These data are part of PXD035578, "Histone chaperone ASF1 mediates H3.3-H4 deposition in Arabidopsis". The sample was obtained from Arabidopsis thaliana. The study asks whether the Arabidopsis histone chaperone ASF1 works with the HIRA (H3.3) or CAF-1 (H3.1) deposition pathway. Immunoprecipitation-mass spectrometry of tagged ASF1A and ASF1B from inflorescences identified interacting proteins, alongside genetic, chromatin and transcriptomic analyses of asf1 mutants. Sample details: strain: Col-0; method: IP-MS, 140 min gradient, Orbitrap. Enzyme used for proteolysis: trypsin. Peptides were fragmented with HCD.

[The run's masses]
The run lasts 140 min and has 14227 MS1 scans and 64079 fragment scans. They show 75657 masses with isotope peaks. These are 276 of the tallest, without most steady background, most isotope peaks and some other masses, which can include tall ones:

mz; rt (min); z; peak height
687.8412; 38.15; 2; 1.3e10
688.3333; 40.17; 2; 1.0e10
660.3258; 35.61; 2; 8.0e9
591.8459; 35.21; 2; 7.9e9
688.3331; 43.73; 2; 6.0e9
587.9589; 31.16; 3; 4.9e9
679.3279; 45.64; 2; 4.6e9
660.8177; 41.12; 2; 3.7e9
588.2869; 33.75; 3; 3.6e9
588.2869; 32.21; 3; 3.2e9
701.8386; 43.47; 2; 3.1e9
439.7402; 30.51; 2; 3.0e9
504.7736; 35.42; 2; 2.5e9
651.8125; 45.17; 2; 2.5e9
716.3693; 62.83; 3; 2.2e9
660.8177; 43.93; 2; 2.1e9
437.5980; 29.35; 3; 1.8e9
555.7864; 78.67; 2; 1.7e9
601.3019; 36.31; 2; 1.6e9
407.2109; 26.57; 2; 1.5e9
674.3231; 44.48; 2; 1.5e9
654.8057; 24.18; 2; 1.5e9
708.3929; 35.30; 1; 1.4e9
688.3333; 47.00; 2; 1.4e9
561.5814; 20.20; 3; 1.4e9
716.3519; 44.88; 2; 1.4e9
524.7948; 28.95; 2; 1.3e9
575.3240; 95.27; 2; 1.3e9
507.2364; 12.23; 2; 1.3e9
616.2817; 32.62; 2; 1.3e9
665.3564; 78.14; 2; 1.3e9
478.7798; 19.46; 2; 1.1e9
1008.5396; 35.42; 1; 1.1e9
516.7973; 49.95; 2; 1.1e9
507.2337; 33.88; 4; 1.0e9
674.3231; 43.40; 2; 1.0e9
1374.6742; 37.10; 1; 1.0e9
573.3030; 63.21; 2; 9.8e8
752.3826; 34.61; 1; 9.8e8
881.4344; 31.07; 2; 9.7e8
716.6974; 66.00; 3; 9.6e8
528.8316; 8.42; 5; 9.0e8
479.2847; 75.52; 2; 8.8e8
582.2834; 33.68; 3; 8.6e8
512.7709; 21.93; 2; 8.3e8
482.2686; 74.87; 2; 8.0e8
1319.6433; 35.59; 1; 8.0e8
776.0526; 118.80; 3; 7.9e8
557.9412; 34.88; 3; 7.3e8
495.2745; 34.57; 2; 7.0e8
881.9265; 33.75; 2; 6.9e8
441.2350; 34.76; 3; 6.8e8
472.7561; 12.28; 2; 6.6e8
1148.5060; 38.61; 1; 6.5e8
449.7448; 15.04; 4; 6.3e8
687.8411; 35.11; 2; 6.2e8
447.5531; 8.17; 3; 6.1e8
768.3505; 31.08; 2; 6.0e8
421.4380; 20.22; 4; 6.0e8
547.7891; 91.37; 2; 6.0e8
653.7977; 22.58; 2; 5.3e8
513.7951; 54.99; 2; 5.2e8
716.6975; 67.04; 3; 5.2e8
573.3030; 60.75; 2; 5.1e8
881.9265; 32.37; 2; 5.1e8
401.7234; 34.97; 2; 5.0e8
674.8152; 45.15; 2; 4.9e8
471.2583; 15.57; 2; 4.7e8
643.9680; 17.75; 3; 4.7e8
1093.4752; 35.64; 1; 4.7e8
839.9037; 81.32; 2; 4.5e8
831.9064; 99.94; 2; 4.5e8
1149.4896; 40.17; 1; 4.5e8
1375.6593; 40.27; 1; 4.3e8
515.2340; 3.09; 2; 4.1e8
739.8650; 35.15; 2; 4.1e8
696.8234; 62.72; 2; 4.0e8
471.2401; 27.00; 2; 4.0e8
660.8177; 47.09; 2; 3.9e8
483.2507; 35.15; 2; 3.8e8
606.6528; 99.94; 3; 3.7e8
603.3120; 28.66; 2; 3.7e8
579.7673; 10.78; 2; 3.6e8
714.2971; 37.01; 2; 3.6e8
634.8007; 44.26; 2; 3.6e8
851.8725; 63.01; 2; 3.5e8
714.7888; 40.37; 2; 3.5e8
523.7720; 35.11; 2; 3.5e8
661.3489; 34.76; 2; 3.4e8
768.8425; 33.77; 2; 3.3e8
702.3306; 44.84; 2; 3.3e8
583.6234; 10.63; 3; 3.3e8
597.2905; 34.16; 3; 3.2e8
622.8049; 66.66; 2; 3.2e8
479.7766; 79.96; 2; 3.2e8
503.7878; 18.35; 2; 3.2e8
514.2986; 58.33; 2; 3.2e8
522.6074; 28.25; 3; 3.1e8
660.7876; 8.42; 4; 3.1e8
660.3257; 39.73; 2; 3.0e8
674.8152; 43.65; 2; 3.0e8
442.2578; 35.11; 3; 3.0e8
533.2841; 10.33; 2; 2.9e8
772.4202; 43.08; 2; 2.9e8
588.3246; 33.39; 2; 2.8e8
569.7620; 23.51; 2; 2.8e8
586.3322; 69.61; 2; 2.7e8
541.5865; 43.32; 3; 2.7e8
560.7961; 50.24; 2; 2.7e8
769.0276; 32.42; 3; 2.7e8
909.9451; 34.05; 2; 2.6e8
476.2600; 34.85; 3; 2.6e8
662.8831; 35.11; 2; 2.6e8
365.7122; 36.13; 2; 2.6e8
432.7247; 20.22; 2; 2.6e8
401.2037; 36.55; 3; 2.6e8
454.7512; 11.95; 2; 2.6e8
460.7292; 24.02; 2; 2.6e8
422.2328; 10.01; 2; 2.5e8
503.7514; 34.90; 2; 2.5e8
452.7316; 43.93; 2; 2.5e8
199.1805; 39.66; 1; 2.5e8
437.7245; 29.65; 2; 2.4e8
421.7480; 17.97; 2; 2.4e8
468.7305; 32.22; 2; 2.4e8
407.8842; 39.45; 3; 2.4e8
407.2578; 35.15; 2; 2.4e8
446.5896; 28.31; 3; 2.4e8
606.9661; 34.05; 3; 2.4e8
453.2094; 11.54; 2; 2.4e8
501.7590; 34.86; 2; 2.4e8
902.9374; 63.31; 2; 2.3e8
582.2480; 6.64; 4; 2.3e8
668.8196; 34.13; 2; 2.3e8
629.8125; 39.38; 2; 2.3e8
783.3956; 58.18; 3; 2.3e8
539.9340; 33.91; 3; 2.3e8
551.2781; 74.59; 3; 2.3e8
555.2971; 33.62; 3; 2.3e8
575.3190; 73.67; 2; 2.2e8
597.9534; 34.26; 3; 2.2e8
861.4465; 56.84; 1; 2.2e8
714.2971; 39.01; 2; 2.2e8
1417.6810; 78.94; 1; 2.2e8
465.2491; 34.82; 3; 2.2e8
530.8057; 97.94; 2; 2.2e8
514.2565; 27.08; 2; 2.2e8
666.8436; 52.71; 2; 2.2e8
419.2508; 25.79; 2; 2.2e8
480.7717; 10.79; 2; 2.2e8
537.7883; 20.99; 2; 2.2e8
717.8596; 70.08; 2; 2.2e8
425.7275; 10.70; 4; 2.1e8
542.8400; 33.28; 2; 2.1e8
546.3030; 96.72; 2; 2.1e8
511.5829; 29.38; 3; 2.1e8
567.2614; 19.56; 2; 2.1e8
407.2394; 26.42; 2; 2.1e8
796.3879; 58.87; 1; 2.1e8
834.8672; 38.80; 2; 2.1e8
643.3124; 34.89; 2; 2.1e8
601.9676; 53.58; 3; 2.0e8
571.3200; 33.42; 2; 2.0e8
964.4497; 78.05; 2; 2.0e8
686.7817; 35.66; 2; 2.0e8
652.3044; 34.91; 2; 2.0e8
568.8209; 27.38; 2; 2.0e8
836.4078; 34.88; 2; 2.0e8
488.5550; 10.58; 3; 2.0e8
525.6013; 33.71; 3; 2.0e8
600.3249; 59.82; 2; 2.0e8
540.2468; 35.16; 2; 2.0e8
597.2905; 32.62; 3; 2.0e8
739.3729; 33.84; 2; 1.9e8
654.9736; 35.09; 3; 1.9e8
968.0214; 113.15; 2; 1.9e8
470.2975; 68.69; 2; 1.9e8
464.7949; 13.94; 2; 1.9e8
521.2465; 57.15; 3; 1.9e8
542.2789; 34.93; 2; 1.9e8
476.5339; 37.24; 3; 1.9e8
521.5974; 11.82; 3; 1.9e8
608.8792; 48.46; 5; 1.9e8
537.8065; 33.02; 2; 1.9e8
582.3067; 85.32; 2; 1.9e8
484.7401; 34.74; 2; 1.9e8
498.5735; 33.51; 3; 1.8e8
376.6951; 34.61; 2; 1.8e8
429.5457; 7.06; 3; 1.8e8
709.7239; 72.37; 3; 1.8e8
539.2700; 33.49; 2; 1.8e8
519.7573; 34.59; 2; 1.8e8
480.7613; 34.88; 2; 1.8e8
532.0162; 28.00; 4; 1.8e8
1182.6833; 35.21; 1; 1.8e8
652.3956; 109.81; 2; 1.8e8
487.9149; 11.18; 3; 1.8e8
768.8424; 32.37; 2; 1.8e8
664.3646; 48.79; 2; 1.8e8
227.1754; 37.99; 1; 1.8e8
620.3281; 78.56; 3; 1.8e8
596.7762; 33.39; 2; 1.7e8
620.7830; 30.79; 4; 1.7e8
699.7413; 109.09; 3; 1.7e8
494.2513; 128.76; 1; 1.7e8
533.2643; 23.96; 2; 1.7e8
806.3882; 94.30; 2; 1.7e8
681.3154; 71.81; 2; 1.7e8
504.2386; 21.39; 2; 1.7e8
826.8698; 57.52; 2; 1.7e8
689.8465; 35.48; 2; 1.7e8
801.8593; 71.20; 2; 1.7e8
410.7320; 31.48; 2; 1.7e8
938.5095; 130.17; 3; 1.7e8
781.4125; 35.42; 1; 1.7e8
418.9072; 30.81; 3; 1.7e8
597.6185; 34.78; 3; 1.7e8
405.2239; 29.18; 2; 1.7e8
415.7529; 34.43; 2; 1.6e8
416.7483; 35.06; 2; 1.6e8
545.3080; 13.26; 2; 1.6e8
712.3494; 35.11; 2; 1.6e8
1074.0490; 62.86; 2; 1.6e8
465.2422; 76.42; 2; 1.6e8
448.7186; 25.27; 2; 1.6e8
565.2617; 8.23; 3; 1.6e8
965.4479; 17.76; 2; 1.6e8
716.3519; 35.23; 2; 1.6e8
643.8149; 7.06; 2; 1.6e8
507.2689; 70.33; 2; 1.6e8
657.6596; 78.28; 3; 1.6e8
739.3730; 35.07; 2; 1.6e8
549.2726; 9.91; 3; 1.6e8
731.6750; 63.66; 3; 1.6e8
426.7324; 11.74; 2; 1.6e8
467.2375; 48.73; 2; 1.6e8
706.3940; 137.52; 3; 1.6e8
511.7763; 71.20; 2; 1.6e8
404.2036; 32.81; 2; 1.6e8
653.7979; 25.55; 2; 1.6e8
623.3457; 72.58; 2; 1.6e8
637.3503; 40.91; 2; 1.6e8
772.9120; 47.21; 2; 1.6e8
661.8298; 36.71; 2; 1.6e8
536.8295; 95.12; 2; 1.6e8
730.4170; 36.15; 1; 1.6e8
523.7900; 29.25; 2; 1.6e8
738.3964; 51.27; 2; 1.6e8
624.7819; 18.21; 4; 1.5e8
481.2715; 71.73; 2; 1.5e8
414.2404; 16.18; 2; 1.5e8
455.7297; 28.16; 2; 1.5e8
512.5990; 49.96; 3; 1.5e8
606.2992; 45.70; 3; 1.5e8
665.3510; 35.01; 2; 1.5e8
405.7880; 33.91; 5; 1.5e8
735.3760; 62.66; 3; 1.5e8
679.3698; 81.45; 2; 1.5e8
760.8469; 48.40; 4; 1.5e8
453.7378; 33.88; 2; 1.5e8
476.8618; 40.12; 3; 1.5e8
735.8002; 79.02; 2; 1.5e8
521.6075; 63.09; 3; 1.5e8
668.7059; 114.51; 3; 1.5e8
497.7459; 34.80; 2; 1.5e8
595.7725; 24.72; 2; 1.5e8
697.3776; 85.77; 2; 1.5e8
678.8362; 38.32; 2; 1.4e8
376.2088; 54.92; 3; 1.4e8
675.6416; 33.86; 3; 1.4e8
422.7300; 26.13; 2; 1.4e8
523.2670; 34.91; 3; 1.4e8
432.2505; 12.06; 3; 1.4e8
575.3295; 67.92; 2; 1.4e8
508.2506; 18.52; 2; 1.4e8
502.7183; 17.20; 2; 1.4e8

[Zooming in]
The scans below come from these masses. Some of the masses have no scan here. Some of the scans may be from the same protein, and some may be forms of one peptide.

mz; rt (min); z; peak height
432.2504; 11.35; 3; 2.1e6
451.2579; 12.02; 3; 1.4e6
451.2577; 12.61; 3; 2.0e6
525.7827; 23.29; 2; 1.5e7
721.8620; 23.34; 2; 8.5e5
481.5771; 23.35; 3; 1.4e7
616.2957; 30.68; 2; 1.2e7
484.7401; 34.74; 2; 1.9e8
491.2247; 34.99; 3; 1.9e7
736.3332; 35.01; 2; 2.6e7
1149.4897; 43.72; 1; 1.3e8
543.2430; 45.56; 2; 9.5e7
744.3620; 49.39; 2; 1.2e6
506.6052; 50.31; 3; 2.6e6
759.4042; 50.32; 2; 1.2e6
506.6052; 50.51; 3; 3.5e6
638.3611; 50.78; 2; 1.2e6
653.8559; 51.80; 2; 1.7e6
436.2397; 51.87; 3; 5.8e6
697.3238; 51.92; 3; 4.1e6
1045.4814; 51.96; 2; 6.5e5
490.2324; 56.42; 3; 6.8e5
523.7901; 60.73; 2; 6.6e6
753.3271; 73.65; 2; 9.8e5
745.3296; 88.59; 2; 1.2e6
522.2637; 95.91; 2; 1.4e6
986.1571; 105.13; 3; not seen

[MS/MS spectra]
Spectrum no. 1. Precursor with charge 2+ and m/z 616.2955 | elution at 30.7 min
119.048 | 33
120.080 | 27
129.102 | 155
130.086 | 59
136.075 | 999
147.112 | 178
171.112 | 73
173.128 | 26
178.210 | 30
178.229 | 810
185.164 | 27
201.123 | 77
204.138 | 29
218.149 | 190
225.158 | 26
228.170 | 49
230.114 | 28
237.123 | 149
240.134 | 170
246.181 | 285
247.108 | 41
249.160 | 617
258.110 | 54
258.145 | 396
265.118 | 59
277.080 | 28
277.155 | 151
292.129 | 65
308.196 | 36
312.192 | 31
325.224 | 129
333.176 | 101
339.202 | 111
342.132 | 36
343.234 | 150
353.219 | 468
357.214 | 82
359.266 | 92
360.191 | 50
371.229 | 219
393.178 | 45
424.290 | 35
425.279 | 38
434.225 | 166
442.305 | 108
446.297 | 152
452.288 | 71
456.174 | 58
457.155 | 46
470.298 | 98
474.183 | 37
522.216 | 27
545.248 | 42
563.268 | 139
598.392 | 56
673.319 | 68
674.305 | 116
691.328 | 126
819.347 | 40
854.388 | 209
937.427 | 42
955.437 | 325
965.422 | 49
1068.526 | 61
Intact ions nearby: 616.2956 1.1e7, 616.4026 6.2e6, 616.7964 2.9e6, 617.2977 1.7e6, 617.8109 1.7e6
Marked peaks: y(1) (147.11), y(2) (218.15), y(3) (333.18), y(4) (434.23), y(5) (563.27), y(6) (691.33), y(7) (854.39), y(8) (955.44), y(9) (1068.53), b(2) (277.16), y(1)-H2O (129.10), y(1)-NH3 (130.09), y(2)-NH3 (201.12), y(6)-H2O (673.32), y(6)-NH3 (674.31), y(8)-H2O (937.43), b(3)-H2O (360.19), a(2) (249.16), internal QE-CO (230.11), internal TY-CO (237.12), internal TY-H2O (247.11), internal QE (258.11), internal TY (265.12), internal YQ (292.13), internal TYQ (393.18), internal QETD (474.18), internal TYQE (522.22), imm. Y (136.08)
Suggested sequence: YLTYQETDAK
Assignment confidence: secure
Could also be: none

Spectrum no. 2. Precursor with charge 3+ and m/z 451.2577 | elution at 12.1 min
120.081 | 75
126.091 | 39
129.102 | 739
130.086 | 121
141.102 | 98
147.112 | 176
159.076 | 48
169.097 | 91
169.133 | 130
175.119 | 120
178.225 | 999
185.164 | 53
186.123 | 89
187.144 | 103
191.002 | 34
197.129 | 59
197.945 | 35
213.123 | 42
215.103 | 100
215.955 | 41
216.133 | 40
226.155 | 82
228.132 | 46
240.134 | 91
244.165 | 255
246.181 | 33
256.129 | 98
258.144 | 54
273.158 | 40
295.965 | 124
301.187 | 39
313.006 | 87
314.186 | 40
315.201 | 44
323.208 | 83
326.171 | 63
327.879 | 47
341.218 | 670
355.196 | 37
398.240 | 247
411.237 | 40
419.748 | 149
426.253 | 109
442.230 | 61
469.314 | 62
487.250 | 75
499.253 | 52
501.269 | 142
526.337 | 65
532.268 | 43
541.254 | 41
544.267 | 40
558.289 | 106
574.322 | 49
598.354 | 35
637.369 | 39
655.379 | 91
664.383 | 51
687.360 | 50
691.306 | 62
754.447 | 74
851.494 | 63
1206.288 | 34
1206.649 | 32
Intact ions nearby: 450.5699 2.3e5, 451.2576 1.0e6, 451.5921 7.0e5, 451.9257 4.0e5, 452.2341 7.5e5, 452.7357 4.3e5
Marked peaks: y(1) (147.11), y(2) (244.17), y(3) (341.22), y(4) (469.31), y(5) (655.38), y(6) (754.45), y(7) (851.49), y(7) 2+ (426.25), b(2) (216.13), b(3) (315.20), b(5) (501.27), b(8) 2+ (442.23), y(1)-H2O (129.10), y(1)-NH3 (130.09), y(2)-H2O (226.16), y(3)-H2O (323.21), y(5)-H2O (637.37)
Suggested sequence: SKVDAPVE(cam)KPPK
Assignment confidence: uncertain
Could also be: SKVDAPVEK(cam)PPK [outside chance]
Localization is not certain.

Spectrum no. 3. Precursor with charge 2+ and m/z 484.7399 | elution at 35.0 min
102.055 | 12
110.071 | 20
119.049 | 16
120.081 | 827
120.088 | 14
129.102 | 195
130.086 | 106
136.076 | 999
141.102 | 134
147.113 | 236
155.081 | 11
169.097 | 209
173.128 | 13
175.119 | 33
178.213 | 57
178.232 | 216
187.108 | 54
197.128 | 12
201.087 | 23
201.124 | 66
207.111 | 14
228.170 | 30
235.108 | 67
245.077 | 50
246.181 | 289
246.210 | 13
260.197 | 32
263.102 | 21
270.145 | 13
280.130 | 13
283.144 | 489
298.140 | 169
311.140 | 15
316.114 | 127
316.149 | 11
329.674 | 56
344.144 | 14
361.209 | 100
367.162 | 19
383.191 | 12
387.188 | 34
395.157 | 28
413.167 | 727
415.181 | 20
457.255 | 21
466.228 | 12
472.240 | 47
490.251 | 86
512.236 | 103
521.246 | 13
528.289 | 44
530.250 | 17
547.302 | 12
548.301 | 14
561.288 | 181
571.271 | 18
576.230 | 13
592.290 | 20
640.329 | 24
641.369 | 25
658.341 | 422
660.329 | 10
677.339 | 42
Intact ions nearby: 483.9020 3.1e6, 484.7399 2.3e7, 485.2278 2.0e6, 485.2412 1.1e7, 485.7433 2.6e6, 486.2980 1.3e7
Marked peaks: y(1) (147.11), y(2) (246.18), y(3) (361.21), y(4) (490.25), y(5) (561.29), y(6) (658.34), y(6) 2+ (329.67), b(2) (311.14), y(1)-H2O (129.10), y(1)-NH3 (130.09), y(2)-H2O (228.17), y(4)-H2O (472.24), y(6)-H2O (640.33), a(2) (283.14), internal PA-CO (141.10), internal PA (169.10), internal AE (201.09), internal ED (245.08), internal PAE-H2O (280.13), internal PAE (298.14), internal AED (316.11), internal EDV (344.14), internal PAED (413.17), internal AEDV (415.18), internal PAEDV (512.24), imm. E (102.06), imm. F (120.08), imm. Y (136.08)
Suggested sequence: FYPAEDVK
Assignment confidence: secure
Could also be: none

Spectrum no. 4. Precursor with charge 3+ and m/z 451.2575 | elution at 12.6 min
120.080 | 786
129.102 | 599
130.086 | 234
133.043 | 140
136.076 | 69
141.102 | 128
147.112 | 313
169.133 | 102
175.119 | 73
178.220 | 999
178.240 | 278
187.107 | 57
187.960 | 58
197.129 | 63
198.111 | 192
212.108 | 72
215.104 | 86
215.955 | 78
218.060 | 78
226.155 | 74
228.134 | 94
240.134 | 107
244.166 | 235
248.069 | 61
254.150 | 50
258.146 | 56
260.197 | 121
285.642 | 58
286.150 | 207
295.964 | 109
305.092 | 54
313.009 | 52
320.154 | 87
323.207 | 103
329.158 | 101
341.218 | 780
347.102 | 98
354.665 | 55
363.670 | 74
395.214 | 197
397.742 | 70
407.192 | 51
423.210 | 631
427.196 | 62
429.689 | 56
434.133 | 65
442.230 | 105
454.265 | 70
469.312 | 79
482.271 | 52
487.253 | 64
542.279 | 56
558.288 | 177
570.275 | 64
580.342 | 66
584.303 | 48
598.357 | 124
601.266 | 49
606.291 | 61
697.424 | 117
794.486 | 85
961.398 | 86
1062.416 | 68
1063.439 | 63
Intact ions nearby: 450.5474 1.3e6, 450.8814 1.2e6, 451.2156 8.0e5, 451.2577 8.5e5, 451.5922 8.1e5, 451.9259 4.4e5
Marked peaks: y(1) (147.11), y(2) (244.17), y(3) (341.22), y(4) (469.31), y(5) (598.36), y(6) (697.42), y(7) 2+ (397.74), b(4) (487.25), b(5) (558.29), b(8) 2+ (442.23), y(1)-H2O (129.10), y(1)-NH3 (130.09), y(2)-H2O (226.16), y(3)-H2O (323.21), y(5)-H2O (580.34), internal PVEK (454.27)
Suggested sequence: (cam)-SKVDAPVEKPPK
Assignment confidence: uncertain
Could also be: SK(cam)VDAPVEKPPK [outside chance]
Localization is not certain.

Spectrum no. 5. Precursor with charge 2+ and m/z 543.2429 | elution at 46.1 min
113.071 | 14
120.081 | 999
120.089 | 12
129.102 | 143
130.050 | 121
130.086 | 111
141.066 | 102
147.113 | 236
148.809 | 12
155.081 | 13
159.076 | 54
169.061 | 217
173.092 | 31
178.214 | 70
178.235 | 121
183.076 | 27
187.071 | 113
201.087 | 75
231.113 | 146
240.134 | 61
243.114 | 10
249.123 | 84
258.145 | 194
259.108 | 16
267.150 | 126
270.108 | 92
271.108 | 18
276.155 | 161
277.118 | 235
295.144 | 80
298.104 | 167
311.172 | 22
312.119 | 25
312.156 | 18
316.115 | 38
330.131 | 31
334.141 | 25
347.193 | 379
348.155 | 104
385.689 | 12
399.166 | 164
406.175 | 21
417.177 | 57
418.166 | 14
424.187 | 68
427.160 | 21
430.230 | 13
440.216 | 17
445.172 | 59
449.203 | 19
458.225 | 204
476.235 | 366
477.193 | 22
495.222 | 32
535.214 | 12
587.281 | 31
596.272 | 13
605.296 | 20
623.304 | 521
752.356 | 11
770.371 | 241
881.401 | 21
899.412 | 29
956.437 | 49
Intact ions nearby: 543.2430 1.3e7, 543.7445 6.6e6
Marked peaks: y(1) (147.11), y(2) (276.16), y(3) (347.19), y(4) (476.24), y(5) (623.30), y(5) 2+ (312.16), y(6) (770.37), y(6) 2+ (385.69), y(7) (899.41), y(8) (956.44), b(2) (187.07), b(3) (316.12), y(1)-H2O (129.10), y(1)-NH3 (130.09), y(2)-H2O (258.15), y(4)-H2O (458.23), y(5)-H2O (605.30), y(6)-H2O (752.36), y(7)-H2O (881.40), b(2)-H2O (169.06), b(3)-H2O (298.10), b(4)-H2O (445.17), a(2) (159.08), internal EA-CO (173.09), internal EA-H2O (183.08), internal EA (201.09), internal EF-CO (249.12), internal EF-H2O (259.11), internal FF-CO (267.15), internal EF (277.12), internal FF (295.14), internal EAE-H2O (312.12), internal EAE (330.13), internal GEF (334.14), internal FEA (348.16), internal EFF-H2O (406.18), internal EFF (424.19), internal FFEA (495.22), imm. F (120.08)
Suggested sequence: EGEFFEAEK
Assignment confidence: secure
Could also be: none

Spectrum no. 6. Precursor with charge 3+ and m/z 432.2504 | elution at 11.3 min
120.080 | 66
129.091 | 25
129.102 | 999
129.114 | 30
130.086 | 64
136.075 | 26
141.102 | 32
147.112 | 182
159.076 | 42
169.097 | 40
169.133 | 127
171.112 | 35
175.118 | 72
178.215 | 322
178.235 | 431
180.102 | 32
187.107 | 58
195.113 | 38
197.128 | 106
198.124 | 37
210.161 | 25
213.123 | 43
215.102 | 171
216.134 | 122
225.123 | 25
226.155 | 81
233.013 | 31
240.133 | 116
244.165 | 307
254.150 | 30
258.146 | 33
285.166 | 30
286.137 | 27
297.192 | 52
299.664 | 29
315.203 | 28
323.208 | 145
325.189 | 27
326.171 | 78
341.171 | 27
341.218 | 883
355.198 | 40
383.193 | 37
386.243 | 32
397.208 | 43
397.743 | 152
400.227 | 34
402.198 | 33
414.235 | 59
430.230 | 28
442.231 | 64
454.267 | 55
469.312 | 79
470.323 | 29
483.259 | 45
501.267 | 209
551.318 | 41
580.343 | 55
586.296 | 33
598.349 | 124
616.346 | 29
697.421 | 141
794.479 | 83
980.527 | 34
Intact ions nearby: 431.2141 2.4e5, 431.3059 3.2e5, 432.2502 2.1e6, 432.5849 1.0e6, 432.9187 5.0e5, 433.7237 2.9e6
Marked peaks: y(1) (147.11), y(2) (244.17), y(3) (341.22), y(3) 2+ (171.11), y(4) (469.31), y(5) (598.35), y(6) (697.42), y(7) (794.48), y(7) 2+ (397.74), y(9) (980.53), b(2) (216.13), b(3) (315.20), b(4) (430.23), b(5) (501.27), b(6) 2+ (299.66), y(1)-H2O (129.10), y(1)-NH3 (130.09), y(2)-H2O (226.16), y(3)-H2O (323.21), y(5)-H2O (580.34), b(2)-H2O (198.12), b(3)-H2O (297.19), b(5)-H2O (483.26), internal AP-CO (141.10), internal AP (169.10), internal PV-CO (169.13), internal VD-CO (187.11), internal PP (195.11), internal PV (197.13), internal VD (215.10), internal EK-H2O (240.13), internal EK (258.15), internal VDA (286.14), internal PVE (326.17), internal EKP (355.20), internal VDAP (383.19), internal APVE (397.21), internal KVDA (414.24), internal PVEK (454.27), internal PVEKP (551.32)
Suggested sequence: SKVDAPVEKPPK
Assignment confidence: secure
Could also be: none

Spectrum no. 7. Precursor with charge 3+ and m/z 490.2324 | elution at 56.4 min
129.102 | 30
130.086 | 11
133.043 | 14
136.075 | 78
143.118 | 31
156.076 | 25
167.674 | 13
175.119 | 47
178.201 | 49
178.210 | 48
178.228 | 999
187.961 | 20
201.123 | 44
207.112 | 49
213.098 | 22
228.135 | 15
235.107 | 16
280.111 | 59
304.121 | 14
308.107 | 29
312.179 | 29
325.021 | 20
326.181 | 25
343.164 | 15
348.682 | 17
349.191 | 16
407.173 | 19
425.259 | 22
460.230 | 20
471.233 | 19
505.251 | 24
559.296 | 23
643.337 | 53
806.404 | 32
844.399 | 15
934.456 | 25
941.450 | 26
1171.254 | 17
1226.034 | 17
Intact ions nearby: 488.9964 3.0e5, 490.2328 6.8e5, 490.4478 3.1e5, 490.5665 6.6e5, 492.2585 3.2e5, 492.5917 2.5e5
Marked peaks: y(1) (175.12), y(2) (312.18), y(3) (425.26), y(5) (643.34), y(6) (806.40), y(7) (934.46), b(2) (308.11), b(3) (407.17), a(1) (133.04), a(2) (280.11), imm. Y (136.08)
Suggested sequence: C(cam)FVQQYSMIHR
Assignment confidence: secure
Could also be: none

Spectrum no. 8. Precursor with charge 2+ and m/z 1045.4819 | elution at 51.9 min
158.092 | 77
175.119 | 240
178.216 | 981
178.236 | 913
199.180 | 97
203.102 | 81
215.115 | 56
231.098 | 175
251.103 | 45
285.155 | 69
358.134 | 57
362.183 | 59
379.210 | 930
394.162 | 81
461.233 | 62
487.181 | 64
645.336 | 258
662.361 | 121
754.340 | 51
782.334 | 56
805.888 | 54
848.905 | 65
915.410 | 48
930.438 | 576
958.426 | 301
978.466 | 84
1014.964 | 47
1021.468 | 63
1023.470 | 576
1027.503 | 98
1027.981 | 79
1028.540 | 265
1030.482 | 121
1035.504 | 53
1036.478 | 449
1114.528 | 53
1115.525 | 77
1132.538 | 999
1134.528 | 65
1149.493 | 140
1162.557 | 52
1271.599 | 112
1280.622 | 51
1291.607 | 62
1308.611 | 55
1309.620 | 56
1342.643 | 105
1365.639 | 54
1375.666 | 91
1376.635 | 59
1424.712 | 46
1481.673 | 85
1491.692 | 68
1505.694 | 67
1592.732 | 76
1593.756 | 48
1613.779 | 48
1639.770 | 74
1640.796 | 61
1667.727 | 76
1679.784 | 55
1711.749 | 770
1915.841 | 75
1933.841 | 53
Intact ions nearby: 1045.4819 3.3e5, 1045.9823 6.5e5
Marked peaks: y(1) (175.12), y(3) (379.21), y(8) (782.33), y(10) (978.47), y(12) (1132.54), y(17) 2+ (848.91), y(18) 2+ (930.44), b(2) (231.10), b(3) (394.16), b(8) (958.43), b(12) (1308.61), b(13) (1365.64), b(17) (1711.75), b(19) (1915.84), y(1)-NH3 (158.09), y(2)-NH3 (215.12), y(3)-NH3 (362.18), y(12)-H2O (1114.53), y(12)-NH3 (1115.53), y(13)-NH3 (1271.60), y(14)-NH3 (1342.64), y(15)-NH3 (1505.69), y(16)-NH3 (1592.73), y(17)-NH3 (1679.78), b(12)-NH3 (1291.61), b(15)-H2O (1491.69), a(2) (203.10), a(12) (1280.62), precursor-H2O 2+ (1036.48), internal YS (251.10), b(12) isotope (1309.62)
Suggested sequence: TEYSSYARPGPVGSGSDFGR
Assignment confidence: probable
Could also be: none

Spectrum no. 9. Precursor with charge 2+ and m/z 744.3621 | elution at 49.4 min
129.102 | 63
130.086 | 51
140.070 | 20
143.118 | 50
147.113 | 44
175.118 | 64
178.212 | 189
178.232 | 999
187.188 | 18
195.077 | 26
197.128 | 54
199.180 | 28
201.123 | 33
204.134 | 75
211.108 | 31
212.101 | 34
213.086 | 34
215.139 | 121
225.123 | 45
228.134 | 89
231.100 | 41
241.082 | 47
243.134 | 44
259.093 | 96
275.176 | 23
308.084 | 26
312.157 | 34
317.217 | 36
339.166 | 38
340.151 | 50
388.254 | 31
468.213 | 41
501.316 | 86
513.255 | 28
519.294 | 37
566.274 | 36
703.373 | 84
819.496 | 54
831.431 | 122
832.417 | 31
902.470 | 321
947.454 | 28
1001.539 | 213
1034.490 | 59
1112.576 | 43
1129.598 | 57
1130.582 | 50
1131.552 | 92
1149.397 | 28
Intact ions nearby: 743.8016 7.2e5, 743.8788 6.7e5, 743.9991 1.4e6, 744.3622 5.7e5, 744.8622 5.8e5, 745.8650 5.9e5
Marked peaks: y(1) (147.11), y(2) (204.13), y(3) (317.22), y(4) (388.25), y(5) (519.29), y(9) (947.45), y(10) (1034.49), y(11) (1131.55), y(11) 2+ (566.27), b(2) (243.13), y(1)-H2O (129.10), y(1)-NH3 (130.09), b(2)-H2O (225.12), b(3)-H2O (339.17), b(3)-NH3 (340.15), a(2) (215.14)
Suggested sequence: ELNPSENNAMALGK
Assignment confidence: secure
Could also be: none

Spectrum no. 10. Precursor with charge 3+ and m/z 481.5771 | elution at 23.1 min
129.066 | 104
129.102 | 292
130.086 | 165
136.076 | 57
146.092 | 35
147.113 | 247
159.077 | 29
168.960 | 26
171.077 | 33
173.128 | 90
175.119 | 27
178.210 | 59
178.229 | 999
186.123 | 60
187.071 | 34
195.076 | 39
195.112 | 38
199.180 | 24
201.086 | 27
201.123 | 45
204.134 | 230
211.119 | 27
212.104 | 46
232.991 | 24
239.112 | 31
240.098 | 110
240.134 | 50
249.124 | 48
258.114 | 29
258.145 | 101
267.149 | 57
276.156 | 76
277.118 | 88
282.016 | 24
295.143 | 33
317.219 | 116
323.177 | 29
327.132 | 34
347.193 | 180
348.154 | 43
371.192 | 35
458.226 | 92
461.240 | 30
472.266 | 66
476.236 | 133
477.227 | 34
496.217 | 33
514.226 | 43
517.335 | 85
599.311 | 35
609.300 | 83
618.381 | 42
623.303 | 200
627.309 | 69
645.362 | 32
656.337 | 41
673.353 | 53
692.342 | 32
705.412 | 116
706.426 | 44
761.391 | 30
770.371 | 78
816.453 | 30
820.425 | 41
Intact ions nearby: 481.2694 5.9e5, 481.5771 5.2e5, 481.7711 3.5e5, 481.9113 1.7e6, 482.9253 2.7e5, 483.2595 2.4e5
Compared with scan 5, this peptide measures about 357.24 Da heavier. Shared peaks include that scan's y(1), y(2), y(3), y(4), y(5) and y(6). Shifted by that mass: that scan's b(3) to 673.35 (b(6) here).
Marked peaks: y(1) (147.11), y(2) (276.16), y(3) (347.19), y(4) (476.24), y(5) (623.30), y(6) (770.37), b(2) 2+ (129.10), b(6) (673.35), b(7) (820.43), y(1)-NH3 (130.09), y(2)-H2O (258.15), y(4)-H2O (458.23), internal FEA (348.15)
Suggested sequence: KKTEGEFFEAEK
Assignment confidence: secure
Could also be: none

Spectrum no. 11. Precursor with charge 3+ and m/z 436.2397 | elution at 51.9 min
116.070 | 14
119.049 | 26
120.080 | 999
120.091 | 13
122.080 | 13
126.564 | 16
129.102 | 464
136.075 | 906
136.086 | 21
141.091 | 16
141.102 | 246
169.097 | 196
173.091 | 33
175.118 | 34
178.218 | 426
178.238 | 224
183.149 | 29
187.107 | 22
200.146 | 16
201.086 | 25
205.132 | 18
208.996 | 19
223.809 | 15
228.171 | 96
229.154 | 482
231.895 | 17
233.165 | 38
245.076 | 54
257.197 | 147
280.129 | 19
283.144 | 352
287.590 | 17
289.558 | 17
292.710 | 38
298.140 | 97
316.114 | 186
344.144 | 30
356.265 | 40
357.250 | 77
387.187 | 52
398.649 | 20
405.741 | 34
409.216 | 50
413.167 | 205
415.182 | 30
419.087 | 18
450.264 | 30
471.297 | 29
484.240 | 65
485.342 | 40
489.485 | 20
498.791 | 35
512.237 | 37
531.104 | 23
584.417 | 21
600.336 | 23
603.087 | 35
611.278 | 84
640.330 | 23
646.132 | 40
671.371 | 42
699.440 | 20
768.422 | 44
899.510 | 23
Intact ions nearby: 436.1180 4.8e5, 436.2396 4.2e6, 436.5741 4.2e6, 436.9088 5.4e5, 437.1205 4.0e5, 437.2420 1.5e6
Relative to scan 3, this peptide measures about 338.23 Da heavier. Shifted by that mass, divided by the ion's charge: scan 3's y(1) to 485.34 (y(4) here), y(2) to 584.42 (y(5) here), y(3) to 699.44 (y(6) here), y(6) 2+ to 498.79 (y(9) 2+ here).
Marked peaks: y(2) (229.15), y(3) (357.25), y(4) (485.34), y(5) (584.42), y(5) 2+ (292.71), y(6) (699.44), y(8) 2+ (450.26), y(9) 2+ (498.79), y(7)-H2O 2+ (405.74), a(2) (283.14), internal PA-CO (141.10), internal PA (169.10), internal AE-CO (173.09), internal AE (201.09), internal VK (228.17), internal ED (245.08), internal KK (257.20), internal PAE-H2O (280.13), internal PAE (298.14), internal AED (316.11), internal EDV (344.14), internal VKK (356.27), internal PAED (413.17), internal AEDV (415.18), internal DVKK (471.30), internal PAEDV (512.24), internal PAEDVK (640.33), imm. F (120.08), imm. Y (136.08)
Suggested sequence: FYPAEDVKKPL
Assignment confidence: probable
Could also be: none

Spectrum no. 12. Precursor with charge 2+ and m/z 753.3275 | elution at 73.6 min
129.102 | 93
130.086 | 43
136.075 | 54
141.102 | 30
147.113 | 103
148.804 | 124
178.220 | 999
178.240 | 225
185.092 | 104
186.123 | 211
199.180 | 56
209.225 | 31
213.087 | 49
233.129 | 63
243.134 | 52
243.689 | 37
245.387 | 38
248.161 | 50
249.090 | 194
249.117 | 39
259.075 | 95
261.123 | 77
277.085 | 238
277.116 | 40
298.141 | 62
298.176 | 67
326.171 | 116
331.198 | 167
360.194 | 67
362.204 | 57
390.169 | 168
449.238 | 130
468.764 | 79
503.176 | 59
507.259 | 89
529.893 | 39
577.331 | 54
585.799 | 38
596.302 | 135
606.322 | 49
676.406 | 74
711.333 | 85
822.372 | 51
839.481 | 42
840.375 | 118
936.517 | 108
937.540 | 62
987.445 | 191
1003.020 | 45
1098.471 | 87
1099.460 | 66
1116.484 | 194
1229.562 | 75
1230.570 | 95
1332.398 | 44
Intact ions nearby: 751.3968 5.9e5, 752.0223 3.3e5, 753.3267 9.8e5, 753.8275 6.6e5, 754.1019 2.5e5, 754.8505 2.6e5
Marked peaks: y(1) (147.11), y(2) (248.16), y(3) (362.20), y(4) (449.24), y(5) (596.30), y(6) (711.33), y(7) (840.38), y(8) (987.45), y(9) (1116.48), y(10) (1229.56), b(2) (277.09), b(3) (390.17), y(1)-H2O (129.10), y(1)-NH3 (130.09), y(7)-H2O (822.37), y(9)-H2O (1098.47), y(9)-NH3 (1099.46), b(2)-CH4SO (213.09), b(2)-H2O (259.08), b(3)-CH4SO (326.17), a(2) (249.09), y(10) isotope (1230.57)
Suggested sequence: M(ox)EIEFEDFSNTK
Assignment confidence: secure
Could also be: none

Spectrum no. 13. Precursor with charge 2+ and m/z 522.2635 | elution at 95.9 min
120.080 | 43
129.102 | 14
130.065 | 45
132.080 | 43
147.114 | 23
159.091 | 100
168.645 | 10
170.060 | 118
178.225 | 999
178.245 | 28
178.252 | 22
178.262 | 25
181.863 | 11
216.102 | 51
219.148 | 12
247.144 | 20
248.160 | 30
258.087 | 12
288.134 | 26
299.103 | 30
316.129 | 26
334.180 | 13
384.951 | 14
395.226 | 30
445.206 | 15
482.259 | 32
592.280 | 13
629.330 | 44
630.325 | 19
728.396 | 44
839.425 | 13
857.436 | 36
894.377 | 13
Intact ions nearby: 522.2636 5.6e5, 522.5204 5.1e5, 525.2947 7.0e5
Marked peaks: y(1) (147.11), y(2) (248.16), y(3) (395.23), y(4) (482.26), y(5) (629.33), y(6) (728.40), y(7) (857.44), b(2) (316.13), y(1)-H2O (129.10), y(7)-H2O (839.43), a(2) (288.13), imm. F (120.08), imm. W (159.09)
Suggested sequence: WEVFSFTK
Assignment confidence: secure
Could also be: none

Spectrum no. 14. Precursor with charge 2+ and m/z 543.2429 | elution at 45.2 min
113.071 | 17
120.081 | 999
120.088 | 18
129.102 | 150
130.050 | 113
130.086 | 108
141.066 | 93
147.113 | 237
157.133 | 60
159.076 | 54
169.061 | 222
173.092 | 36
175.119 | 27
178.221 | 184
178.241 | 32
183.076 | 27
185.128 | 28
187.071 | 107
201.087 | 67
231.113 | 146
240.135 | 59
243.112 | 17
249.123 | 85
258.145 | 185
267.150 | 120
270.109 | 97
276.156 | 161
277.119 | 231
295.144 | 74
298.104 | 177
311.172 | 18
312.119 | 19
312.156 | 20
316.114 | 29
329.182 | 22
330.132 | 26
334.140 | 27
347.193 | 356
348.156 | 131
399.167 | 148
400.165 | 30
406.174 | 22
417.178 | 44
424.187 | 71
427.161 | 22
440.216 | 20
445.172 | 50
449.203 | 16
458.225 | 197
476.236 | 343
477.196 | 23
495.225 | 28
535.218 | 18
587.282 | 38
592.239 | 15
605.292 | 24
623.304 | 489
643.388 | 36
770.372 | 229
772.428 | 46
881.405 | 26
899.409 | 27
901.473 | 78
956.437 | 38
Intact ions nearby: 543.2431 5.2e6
The same precursor as scan 5. The peaks in common include that scan's y(2), y(3), y(4), y(5), y(5) 2+, y(6), y(7) and y(8).
Marked peaks: y(1) (147.11), y(2) (276.16), y(3) (347.19), y(4) (476.24), y(5) (623.30), y(5) 2+ (312.16), y(6) (770.37), y(7) (899.41), y(8) (956.44), b(2) (187.07), b(3) (316.11), y(1)-H2O (129.10), y(1)-NH3 (130.09), y(2)-H2O (258.15), y(3)-H2O (329.18), y(4)-H2O (458.23), y(5)-H2O (605.29), y(7)-H2O (881.41), b(2)-H2O (169.06), b(3)-H2O (298.10), b(4)-H2O (445.17), b(5)-H2O (592.24), a(2) (159.08), internal EA-CO (173.09), internal EA-H2O (183.08), internal EA (201.09), internal EF-CO (249.12), internal FF-CO (267.15), internal EF (277.12), internal FF (295.14), internal EAE-H2O (312.12), internal EAE (330.13), internal GEF (334.14), internal FEA (348.16), internal EFF-H2O (406.17), internal EFF (424.19), internal FEAE (477.20), internal FFEA (495.23), imm. F (120.08)
Suggested sequence: EGEFFEAEK
Assignment confidence: secure
Could also be: none

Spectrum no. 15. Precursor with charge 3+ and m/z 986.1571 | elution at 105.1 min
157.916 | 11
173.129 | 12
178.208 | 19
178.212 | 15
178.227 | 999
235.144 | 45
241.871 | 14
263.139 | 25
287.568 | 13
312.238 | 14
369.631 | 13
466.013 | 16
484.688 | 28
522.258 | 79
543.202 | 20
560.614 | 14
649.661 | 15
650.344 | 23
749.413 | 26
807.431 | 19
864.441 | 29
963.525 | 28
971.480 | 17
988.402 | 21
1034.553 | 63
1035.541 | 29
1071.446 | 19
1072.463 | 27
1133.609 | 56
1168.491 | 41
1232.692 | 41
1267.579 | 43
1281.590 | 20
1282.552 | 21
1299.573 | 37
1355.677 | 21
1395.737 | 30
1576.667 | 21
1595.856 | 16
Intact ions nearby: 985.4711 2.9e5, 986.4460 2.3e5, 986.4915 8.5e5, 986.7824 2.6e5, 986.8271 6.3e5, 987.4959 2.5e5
Marked peaks: y(4) (522.26), y(5) (650.34), y(6) (749.41), y(7) (864.44), y(8) (963.53), y(9) (1034.55), y(10) (1133.61), y(11) (1232.69), y(12) (1395.74), y(14) (1595.86), b(2) (263.14), a(2) (235.14), internal PSGDGE (543.20)
Suggested sequence: VYPSGDGEGQGNSLSLYVVAVDVKPYDK
Assignment confidence: probable
Could also be: none

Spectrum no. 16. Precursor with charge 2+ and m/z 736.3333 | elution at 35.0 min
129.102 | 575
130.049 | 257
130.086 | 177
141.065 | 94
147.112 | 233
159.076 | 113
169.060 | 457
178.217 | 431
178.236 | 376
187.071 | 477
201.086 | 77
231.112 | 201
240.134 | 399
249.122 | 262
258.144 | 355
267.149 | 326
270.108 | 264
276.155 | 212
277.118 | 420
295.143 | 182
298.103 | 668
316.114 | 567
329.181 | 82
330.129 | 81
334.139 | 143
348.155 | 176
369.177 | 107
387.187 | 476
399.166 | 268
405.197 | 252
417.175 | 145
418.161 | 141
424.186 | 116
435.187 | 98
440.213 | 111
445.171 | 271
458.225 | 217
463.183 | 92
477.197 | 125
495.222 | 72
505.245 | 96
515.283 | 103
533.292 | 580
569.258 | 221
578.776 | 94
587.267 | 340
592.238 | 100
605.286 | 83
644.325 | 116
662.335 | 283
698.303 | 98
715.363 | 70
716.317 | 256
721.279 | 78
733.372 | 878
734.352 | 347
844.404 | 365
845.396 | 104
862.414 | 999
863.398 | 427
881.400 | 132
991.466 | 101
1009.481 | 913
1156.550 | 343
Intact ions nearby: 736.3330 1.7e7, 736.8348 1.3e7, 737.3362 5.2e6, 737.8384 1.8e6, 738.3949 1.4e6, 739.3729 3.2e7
Relative to scan 5, this peptide measures about 386.18 Da heavier. Shared peaks include scan 5's b(2), b(3), y(1) and y(2). Shifted by that mass, divided by the ion's charge: that scan's y(3) to 733.37 (y(6) here), y(4) to 862.41 (y(7) here), y(5) to 1009.48 (y(8) here), y(5) 2+ to 505.25 (y(8) 2+ here), y(6) to 1156.55 (y(9) here).
Marked peaks: y(1) (147.11), y(2) (276.16), y(3) (405.20), y(4) (533.29), y(5) (662.34), y(6) (733.37), y(7) (862.41), y(8) (1009.48), y(8) 2+ (505.25), y(9) (1156.55), y(9) 2+ (578.78), b(2) (187.07), b(3) (316.11), b(4) (463.18), y(1)-H2O (129.10), y(1)-NH3 (130.09), y(2)-H2O (258.14), y(3)-H2O (387.19), y(4)-H2O (515.28), y(5)-H2O (644.33), y(6)-H2O (715.36), y(7)-H2O (844.40), y(7)-NH3 (845.40), y(8)-H2O (991.47), b(2)-H2O (169.06), b(3)-H2O (298.10), b(4)-H2O (445.17), b(5)-H2O (592.24), b(6)-H2O (721.28), a(2) (159.08), a(4) (435.19), internal EA (201.09), internal EF-CO (249.12), internal FF-CO (267.15), internal EF (277.12), internal FF (295.14), internal AEK (329.18), internal EAE (330.13), internal GEF (334.14), internal FEA (348.16), internal EFF (424.19), internal EAEK (458.23), internal FEAE (477.20), internal FFEA (495.22)
Suggested sequence: EGEFFEAEKEEK
Assignment confidence: secure
Could also be: none

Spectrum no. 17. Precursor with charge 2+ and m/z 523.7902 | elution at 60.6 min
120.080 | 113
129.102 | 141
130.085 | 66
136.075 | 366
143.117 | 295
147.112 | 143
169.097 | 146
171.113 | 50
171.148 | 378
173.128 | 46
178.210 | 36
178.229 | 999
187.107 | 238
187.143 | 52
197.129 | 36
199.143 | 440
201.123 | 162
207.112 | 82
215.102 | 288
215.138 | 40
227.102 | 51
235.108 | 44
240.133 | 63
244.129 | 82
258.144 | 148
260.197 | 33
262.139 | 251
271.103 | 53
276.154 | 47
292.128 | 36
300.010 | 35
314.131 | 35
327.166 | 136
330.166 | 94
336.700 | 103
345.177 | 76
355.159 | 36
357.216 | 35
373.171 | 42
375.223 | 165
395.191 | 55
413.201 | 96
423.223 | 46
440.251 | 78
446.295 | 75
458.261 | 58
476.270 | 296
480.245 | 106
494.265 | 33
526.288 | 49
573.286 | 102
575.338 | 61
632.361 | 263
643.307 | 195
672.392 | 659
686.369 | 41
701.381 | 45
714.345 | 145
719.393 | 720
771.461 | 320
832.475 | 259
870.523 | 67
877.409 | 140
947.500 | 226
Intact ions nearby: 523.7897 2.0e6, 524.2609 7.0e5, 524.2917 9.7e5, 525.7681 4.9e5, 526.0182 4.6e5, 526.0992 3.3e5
Marked peaks: y(1) (147.11), y(2) (262.14), y(3) (375.22), y(4) (476.27), y(5) (575.34), y(6) (632.36), y(7) (719.39), y(8) (832.48), y(9) (947.50), b(2) (215.10), y(1)-H2O (129.10), y(1)-NH3 (130.09), y(2)-H2O (244.13), y(3)-H2O (357.22), y(4)-H2O (458.26), y(7)-H2O (701.38), a(2) (187.11), internal ISG-H2O (240.13), internal ISG (258.14), internal TLD (330.17), internal SGVT (345.18), internal DISG (373.17)
Suggested sequence: VDISGVTLDK
Assignment confidence: secure
Could also be: none

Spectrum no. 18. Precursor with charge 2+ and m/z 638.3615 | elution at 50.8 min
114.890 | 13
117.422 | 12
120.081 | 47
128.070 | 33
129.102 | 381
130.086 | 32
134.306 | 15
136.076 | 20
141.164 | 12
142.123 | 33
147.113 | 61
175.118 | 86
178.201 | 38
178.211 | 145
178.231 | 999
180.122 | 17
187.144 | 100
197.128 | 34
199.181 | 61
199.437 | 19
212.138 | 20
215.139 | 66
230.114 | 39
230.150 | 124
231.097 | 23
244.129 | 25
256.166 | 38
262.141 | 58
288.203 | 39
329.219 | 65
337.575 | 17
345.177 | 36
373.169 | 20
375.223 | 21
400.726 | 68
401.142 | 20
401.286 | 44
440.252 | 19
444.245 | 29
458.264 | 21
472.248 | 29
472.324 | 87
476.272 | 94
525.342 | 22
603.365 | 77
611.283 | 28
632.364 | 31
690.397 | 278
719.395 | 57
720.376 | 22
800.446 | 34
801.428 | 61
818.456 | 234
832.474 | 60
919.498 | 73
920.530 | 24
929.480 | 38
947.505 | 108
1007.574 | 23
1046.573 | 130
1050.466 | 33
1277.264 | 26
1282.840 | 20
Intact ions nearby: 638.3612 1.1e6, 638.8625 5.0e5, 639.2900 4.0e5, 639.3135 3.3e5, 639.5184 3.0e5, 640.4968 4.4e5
Relative to scan 17, the neutral mass is about 229.14 Da heavier. Recurring here: that scan's y(1), y(2), y(3), y(4), y(6), y(7), y(8) and y(9). Moved by the same mass: that scan's b(2) to 444.25 (b(4) here).
Marked peaks: y(1) (147.11), y(2) (262.14), y(3) (375.22), y(4) (476.27), y(6) (632.36), y(7) (719.40), y(8) (832.47), y(9) (947.51), y(10) (1046.57), b(2) (230.15), b(3) (329.22), b(4) (444.25), b(8) (800.45), b(8) 2+ (400.73), y(1)-H2O (129.10), y(1)-NH3 (130.09), y(2)-H2O (244.13), y(4)-H2O (458.26), b(2)-H2O (212.14), internal SGVT (345.18), internal DISG (373.17)
Suggested sequence: TKVDISGVTLDK
Assignment confidence: secure
Could also be: none

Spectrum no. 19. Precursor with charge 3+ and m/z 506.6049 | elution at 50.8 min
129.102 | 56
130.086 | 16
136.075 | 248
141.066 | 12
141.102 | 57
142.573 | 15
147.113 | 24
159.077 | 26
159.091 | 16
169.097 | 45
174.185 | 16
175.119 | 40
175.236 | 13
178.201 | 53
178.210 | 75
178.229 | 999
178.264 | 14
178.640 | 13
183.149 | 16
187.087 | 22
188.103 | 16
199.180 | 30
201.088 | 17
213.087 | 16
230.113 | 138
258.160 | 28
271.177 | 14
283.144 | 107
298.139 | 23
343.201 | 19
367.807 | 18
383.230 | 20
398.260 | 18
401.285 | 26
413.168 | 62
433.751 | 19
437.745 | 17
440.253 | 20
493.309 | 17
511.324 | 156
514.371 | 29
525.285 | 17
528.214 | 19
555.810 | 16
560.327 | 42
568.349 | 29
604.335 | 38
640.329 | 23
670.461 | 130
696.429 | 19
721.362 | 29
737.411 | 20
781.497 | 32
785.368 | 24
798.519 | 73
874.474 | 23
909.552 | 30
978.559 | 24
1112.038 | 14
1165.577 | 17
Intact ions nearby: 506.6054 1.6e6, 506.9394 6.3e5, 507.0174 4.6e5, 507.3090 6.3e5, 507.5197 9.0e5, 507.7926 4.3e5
Against scan 11, this peptide measures about 211.10 Da heavier. Shifted by that mass, divided by the ion's charge: scan 11's y(2) to 440.25 (y(4) here), y(3) to 568.35 (y(5) here), y(4) to 696.43 (y(6) here), y(5) 2+ to 398.26 (y(7) 2+ here), y(8) 2+ to 555.81 (y(10) 2+ here).
Marked peaks: y(2) (230.11), y(3) (343.20), y(4) (440.25), y(5) (568.35), y(6) (696.43), y(7) 2+ (398.26), y(10) 2+ (555.81), y(11) 2+ (604.34), y(2)-NH3 (213.09), a(2) (283.14), internal PAE (298.14), internal PAED (413.17), internal PAEDVK (640.33), imm. Y (136.08)
Suggested sequence: FYPAEDVKKPLPN
Assignment confidence: secure
Could also be: none

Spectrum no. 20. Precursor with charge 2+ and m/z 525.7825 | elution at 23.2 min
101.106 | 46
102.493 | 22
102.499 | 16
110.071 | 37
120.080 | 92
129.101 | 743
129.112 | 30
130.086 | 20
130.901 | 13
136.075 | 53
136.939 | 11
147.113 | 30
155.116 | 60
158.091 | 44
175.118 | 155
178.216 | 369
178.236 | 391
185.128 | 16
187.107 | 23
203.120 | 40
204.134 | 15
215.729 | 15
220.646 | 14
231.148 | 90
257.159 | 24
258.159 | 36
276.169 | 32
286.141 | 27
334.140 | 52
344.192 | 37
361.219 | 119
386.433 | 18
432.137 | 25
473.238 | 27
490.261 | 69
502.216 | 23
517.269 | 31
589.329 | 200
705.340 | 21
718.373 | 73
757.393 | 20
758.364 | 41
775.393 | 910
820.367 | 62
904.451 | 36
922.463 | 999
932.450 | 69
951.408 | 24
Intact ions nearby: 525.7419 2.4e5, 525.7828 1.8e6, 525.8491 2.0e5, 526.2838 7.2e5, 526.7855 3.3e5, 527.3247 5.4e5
Marked peaks: y(1) (147.11), y(2) (204.13), y(7) (775.39), y(8) (922.46), b(2) (276.17), b(4) (490.26), b(8) (904.45), y(1)-H2O (129.10), y(1)-NH3 (130.09), y(2)-NH3 (187.11), y(7)-NH3 (758.36), b(2)-H2O (258.16), b(4)-NH3 (473.24), a(1) (101.11), precursor-NH3 2+ (517.27), imm. F (120.08)
Suggested sequence: KFDVNKDGK
Assignment confidence: favoured
Could also be: none

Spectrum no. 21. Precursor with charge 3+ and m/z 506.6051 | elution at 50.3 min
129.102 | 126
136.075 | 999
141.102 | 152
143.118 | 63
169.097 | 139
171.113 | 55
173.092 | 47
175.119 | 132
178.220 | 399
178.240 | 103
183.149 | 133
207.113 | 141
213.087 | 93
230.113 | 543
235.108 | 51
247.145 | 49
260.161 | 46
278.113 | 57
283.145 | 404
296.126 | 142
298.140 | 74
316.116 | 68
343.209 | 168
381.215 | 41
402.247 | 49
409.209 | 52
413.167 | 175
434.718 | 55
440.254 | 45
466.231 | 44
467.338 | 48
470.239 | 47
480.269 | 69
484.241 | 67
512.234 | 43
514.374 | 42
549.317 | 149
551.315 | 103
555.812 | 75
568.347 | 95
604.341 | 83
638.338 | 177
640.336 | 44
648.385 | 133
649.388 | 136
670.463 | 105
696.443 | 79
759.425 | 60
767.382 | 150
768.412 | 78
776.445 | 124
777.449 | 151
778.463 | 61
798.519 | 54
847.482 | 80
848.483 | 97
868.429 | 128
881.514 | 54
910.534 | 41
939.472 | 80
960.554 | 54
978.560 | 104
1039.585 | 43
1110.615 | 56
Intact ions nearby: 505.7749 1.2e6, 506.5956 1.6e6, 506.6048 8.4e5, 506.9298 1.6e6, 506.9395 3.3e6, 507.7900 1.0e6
Same precursor as scan 19 and at about the same time. Shared peaks include that scan's y(2), y(4), y(5), y(6), y(10) 2+ and y(11) 2+.
Marked peaks: y(2) (230.11), y(4) (440.25), y(5) (568.35), y(6) (696.44), y(8) (910.53), y(9) (1039.59), y(10) (1110.62), y(10) 2+ (555.81), y(11) 2+ (604.34), y(2)-NH3 (213.09), y(5)-NH3 (551.32), a(2) (283.15), internal PAE (298.14), internal AED (316.12), internal PAED (413.17), internal KKPL (467.34), internal PAEDV (512.23), internal PAEDVK (640.34), imm. Y (136.08)
Suggested sequence: FYPAEDVKKPLPN
Assignment confidence: secure
Could also be: none

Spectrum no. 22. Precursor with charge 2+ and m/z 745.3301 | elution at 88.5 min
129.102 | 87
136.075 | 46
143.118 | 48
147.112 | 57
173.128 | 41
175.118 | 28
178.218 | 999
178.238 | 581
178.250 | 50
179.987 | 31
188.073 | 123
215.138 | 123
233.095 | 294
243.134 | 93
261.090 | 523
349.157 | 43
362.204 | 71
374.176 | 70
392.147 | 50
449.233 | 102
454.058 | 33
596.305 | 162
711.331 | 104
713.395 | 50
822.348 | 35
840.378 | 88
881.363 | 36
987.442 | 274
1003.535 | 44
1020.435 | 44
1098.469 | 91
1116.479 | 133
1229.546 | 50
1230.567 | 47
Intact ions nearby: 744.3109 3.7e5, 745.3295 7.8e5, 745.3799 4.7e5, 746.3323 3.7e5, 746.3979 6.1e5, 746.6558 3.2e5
Against scan 12, the neutral mass is about 15.99 Da lighter. Shared peaks include that scan's y(1), y(3), y(4), y(5), y(6), y(7), y(8) and y(9). Shifted by that mass: that scan's b(2) to 261.09, b(3) to 374.18.
Marked peaks: y(1) (147.11), y(3) (362.20), y(4) (449.23), y(5) (596.31), y(6) (711.33), y(7) (840.38), y(8) (987.44), y(9) (1116.48), b(2) (261.09), b(3) (374.18), y(1)-H2O (129.10), y(9)-H2O (1098.47), a(2) (233.10), internal EI-CO (215.14), internal EI (243.13), internal FED (392.15)
Suggested sequence: MEIEFEDFSNTK
Assignment confidence: secure
Could also be: none

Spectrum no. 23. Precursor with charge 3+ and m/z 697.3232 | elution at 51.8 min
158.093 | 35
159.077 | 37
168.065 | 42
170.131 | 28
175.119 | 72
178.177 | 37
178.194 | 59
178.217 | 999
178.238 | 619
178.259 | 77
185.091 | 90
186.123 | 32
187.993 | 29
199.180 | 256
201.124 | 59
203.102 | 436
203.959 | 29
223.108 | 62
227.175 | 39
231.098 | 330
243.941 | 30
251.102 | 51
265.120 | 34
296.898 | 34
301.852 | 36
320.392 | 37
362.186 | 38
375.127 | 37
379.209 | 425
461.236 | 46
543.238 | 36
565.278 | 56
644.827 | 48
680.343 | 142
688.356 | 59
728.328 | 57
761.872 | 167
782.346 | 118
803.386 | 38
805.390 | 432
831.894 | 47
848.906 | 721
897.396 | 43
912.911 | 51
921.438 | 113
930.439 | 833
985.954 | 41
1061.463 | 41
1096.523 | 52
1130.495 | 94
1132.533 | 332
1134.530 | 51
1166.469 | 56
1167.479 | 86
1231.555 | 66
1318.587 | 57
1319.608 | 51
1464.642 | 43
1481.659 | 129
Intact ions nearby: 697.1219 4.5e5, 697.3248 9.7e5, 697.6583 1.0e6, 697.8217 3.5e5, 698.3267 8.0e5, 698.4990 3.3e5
Same neutral mass as scan 8, at another charge and at about the same time. Shared peaks include scan 8's b(2), y(1), y(3), y(8), y(12), y(17) 2+ and y(18) 2+.
Marked peaks: y(1) (175.12), y(3) (379.21), y(8) (782.35), y(12) (1132.53), y(13) 2+ (644.83), y(14) 2+ (680.34), y(15) 2+ (761.87), y(16) 2+ (805.39), y(17) 2+ (848.91), y(18) 2+ (930.44), b(2) (231.10), y(1)-NH3 (158.09), y(3)-NH3 (362.19), y(18)-H2O 2+ (921.44), y(19)-H2O 2+ (985.95), a(2) (203.10), internal YS-CO (223.11), internal YS (251.10)
Suggested sequence: TEYSSYARPGPVGSGSDFGR
Assignment confidence: secure
Could also be: none

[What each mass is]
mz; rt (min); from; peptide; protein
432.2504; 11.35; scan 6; SKVDAPVEKPPK; RPL6C (or a close relative)
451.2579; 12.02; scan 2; SKVDAPVE(cam)KPPK (only a guess); RPL6C (or a close relative), if the peptide is right
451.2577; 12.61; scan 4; (cam)-SKVDAPVEKPPK (uncertain); RPL6C (or a close relative), if the peptide is right
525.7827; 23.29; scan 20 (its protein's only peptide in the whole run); KFDVNKDGK (uncertain); hypothetical protein (A0A7G2DTV8), if the peptide is right (rests on one peptide)
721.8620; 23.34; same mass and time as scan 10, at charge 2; KKTEGEFFEAEK; RPL6C (or a close relative)
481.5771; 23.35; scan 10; KKTEGEFFEAEK; RPL6C (or a close relative)
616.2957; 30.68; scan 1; YLTYQETDAK; MATH domain-containing protein (A0A178VE46)
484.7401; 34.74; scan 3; FYPAEDVK; RPL6C (or a close relative)
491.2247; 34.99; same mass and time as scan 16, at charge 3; EGEFFEAEKEEK; RPL6C (or a close relative)
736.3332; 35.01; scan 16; EGEFFEAEKEEK; RPL6C (or a close relative)
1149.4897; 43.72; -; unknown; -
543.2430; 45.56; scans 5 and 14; EGEFFEAEK; RPL6C (or a close relative)
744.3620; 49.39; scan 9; ELNPSENNAMALGK; At1g80930/F23A5_23 (Q9SAG7)
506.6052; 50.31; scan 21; FYPAEDVKKPLPN; RPL6C (or a close relative)
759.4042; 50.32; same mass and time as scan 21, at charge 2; FYPAEDVKKPLPN; RPL6C (or a close relative)
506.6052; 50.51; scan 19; FYPAEDVKKPLPN; RPL6C (or a close relative)
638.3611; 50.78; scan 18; TKVDISGVTLDK; RPL6C (or a close relative)
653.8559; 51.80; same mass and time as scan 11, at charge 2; FYPAEDVKKPL; RPL6C (or a close relative)
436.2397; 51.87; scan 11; FYPAEDVKKPL; RPL6C (or a close relative)
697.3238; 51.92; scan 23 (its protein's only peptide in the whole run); TEYSSYARPGPVGSGSDFGR; Uncharacterized protein (A0A178VBF3) (rests on one peptide)
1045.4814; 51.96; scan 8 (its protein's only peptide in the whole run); TEYSSYARPGPVGSGSDFGR; Uncharacterized protein (A0A178VBF3) (rests on one peptide)
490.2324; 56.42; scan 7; C(cam)FVQQYSMIHR; At1g80930/F23A5_23 (Q9SAG7)
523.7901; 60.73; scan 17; VDISGVTLDK; RPL6C (or a close relative)
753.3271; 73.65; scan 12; M(ox)EIEFEDFSNTK; MATH domain-containing protein (A0A178VE46)
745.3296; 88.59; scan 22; MEIEFEDFSNTK; MATH domain-containing protein (A0A178VE46)
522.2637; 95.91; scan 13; WEVFSFTK; MATH domain-containing protein (A0A178VE46)
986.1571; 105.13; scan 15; VYPSGDGEGQGNSLSLYVVAVDVKPYDK; MATH domain-containing protein (A0A178VE46)

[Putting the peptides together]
- Scans 1, 12, 13, 15 and 22: 4 peptides of MATH domain-containing protein (AXX17_At3g30800, A0A178VE46). These scans cover residues 167-176, 225-232, 270-297 and 355-366 of its 370 residues.
- Scans 3, 5, 6, 10, 11, 14, 16, 17, 18, 19 and 21: 9 peptides of Large ribosomal subunit protein eL6x (RPL6C, Q9C9C5). These scans cover residues 52-76, 144-155 and 170-184 of its 233 residues. Each could also come from a close relative. Scans 2 and 4 may belong here too.
- Scans 7 and 9: 2 peptides of At1g80930/F23A5_23 (At1g80930, Q9SAG7). These scans cover residues 315-328 and 723-733 of its 900 residues.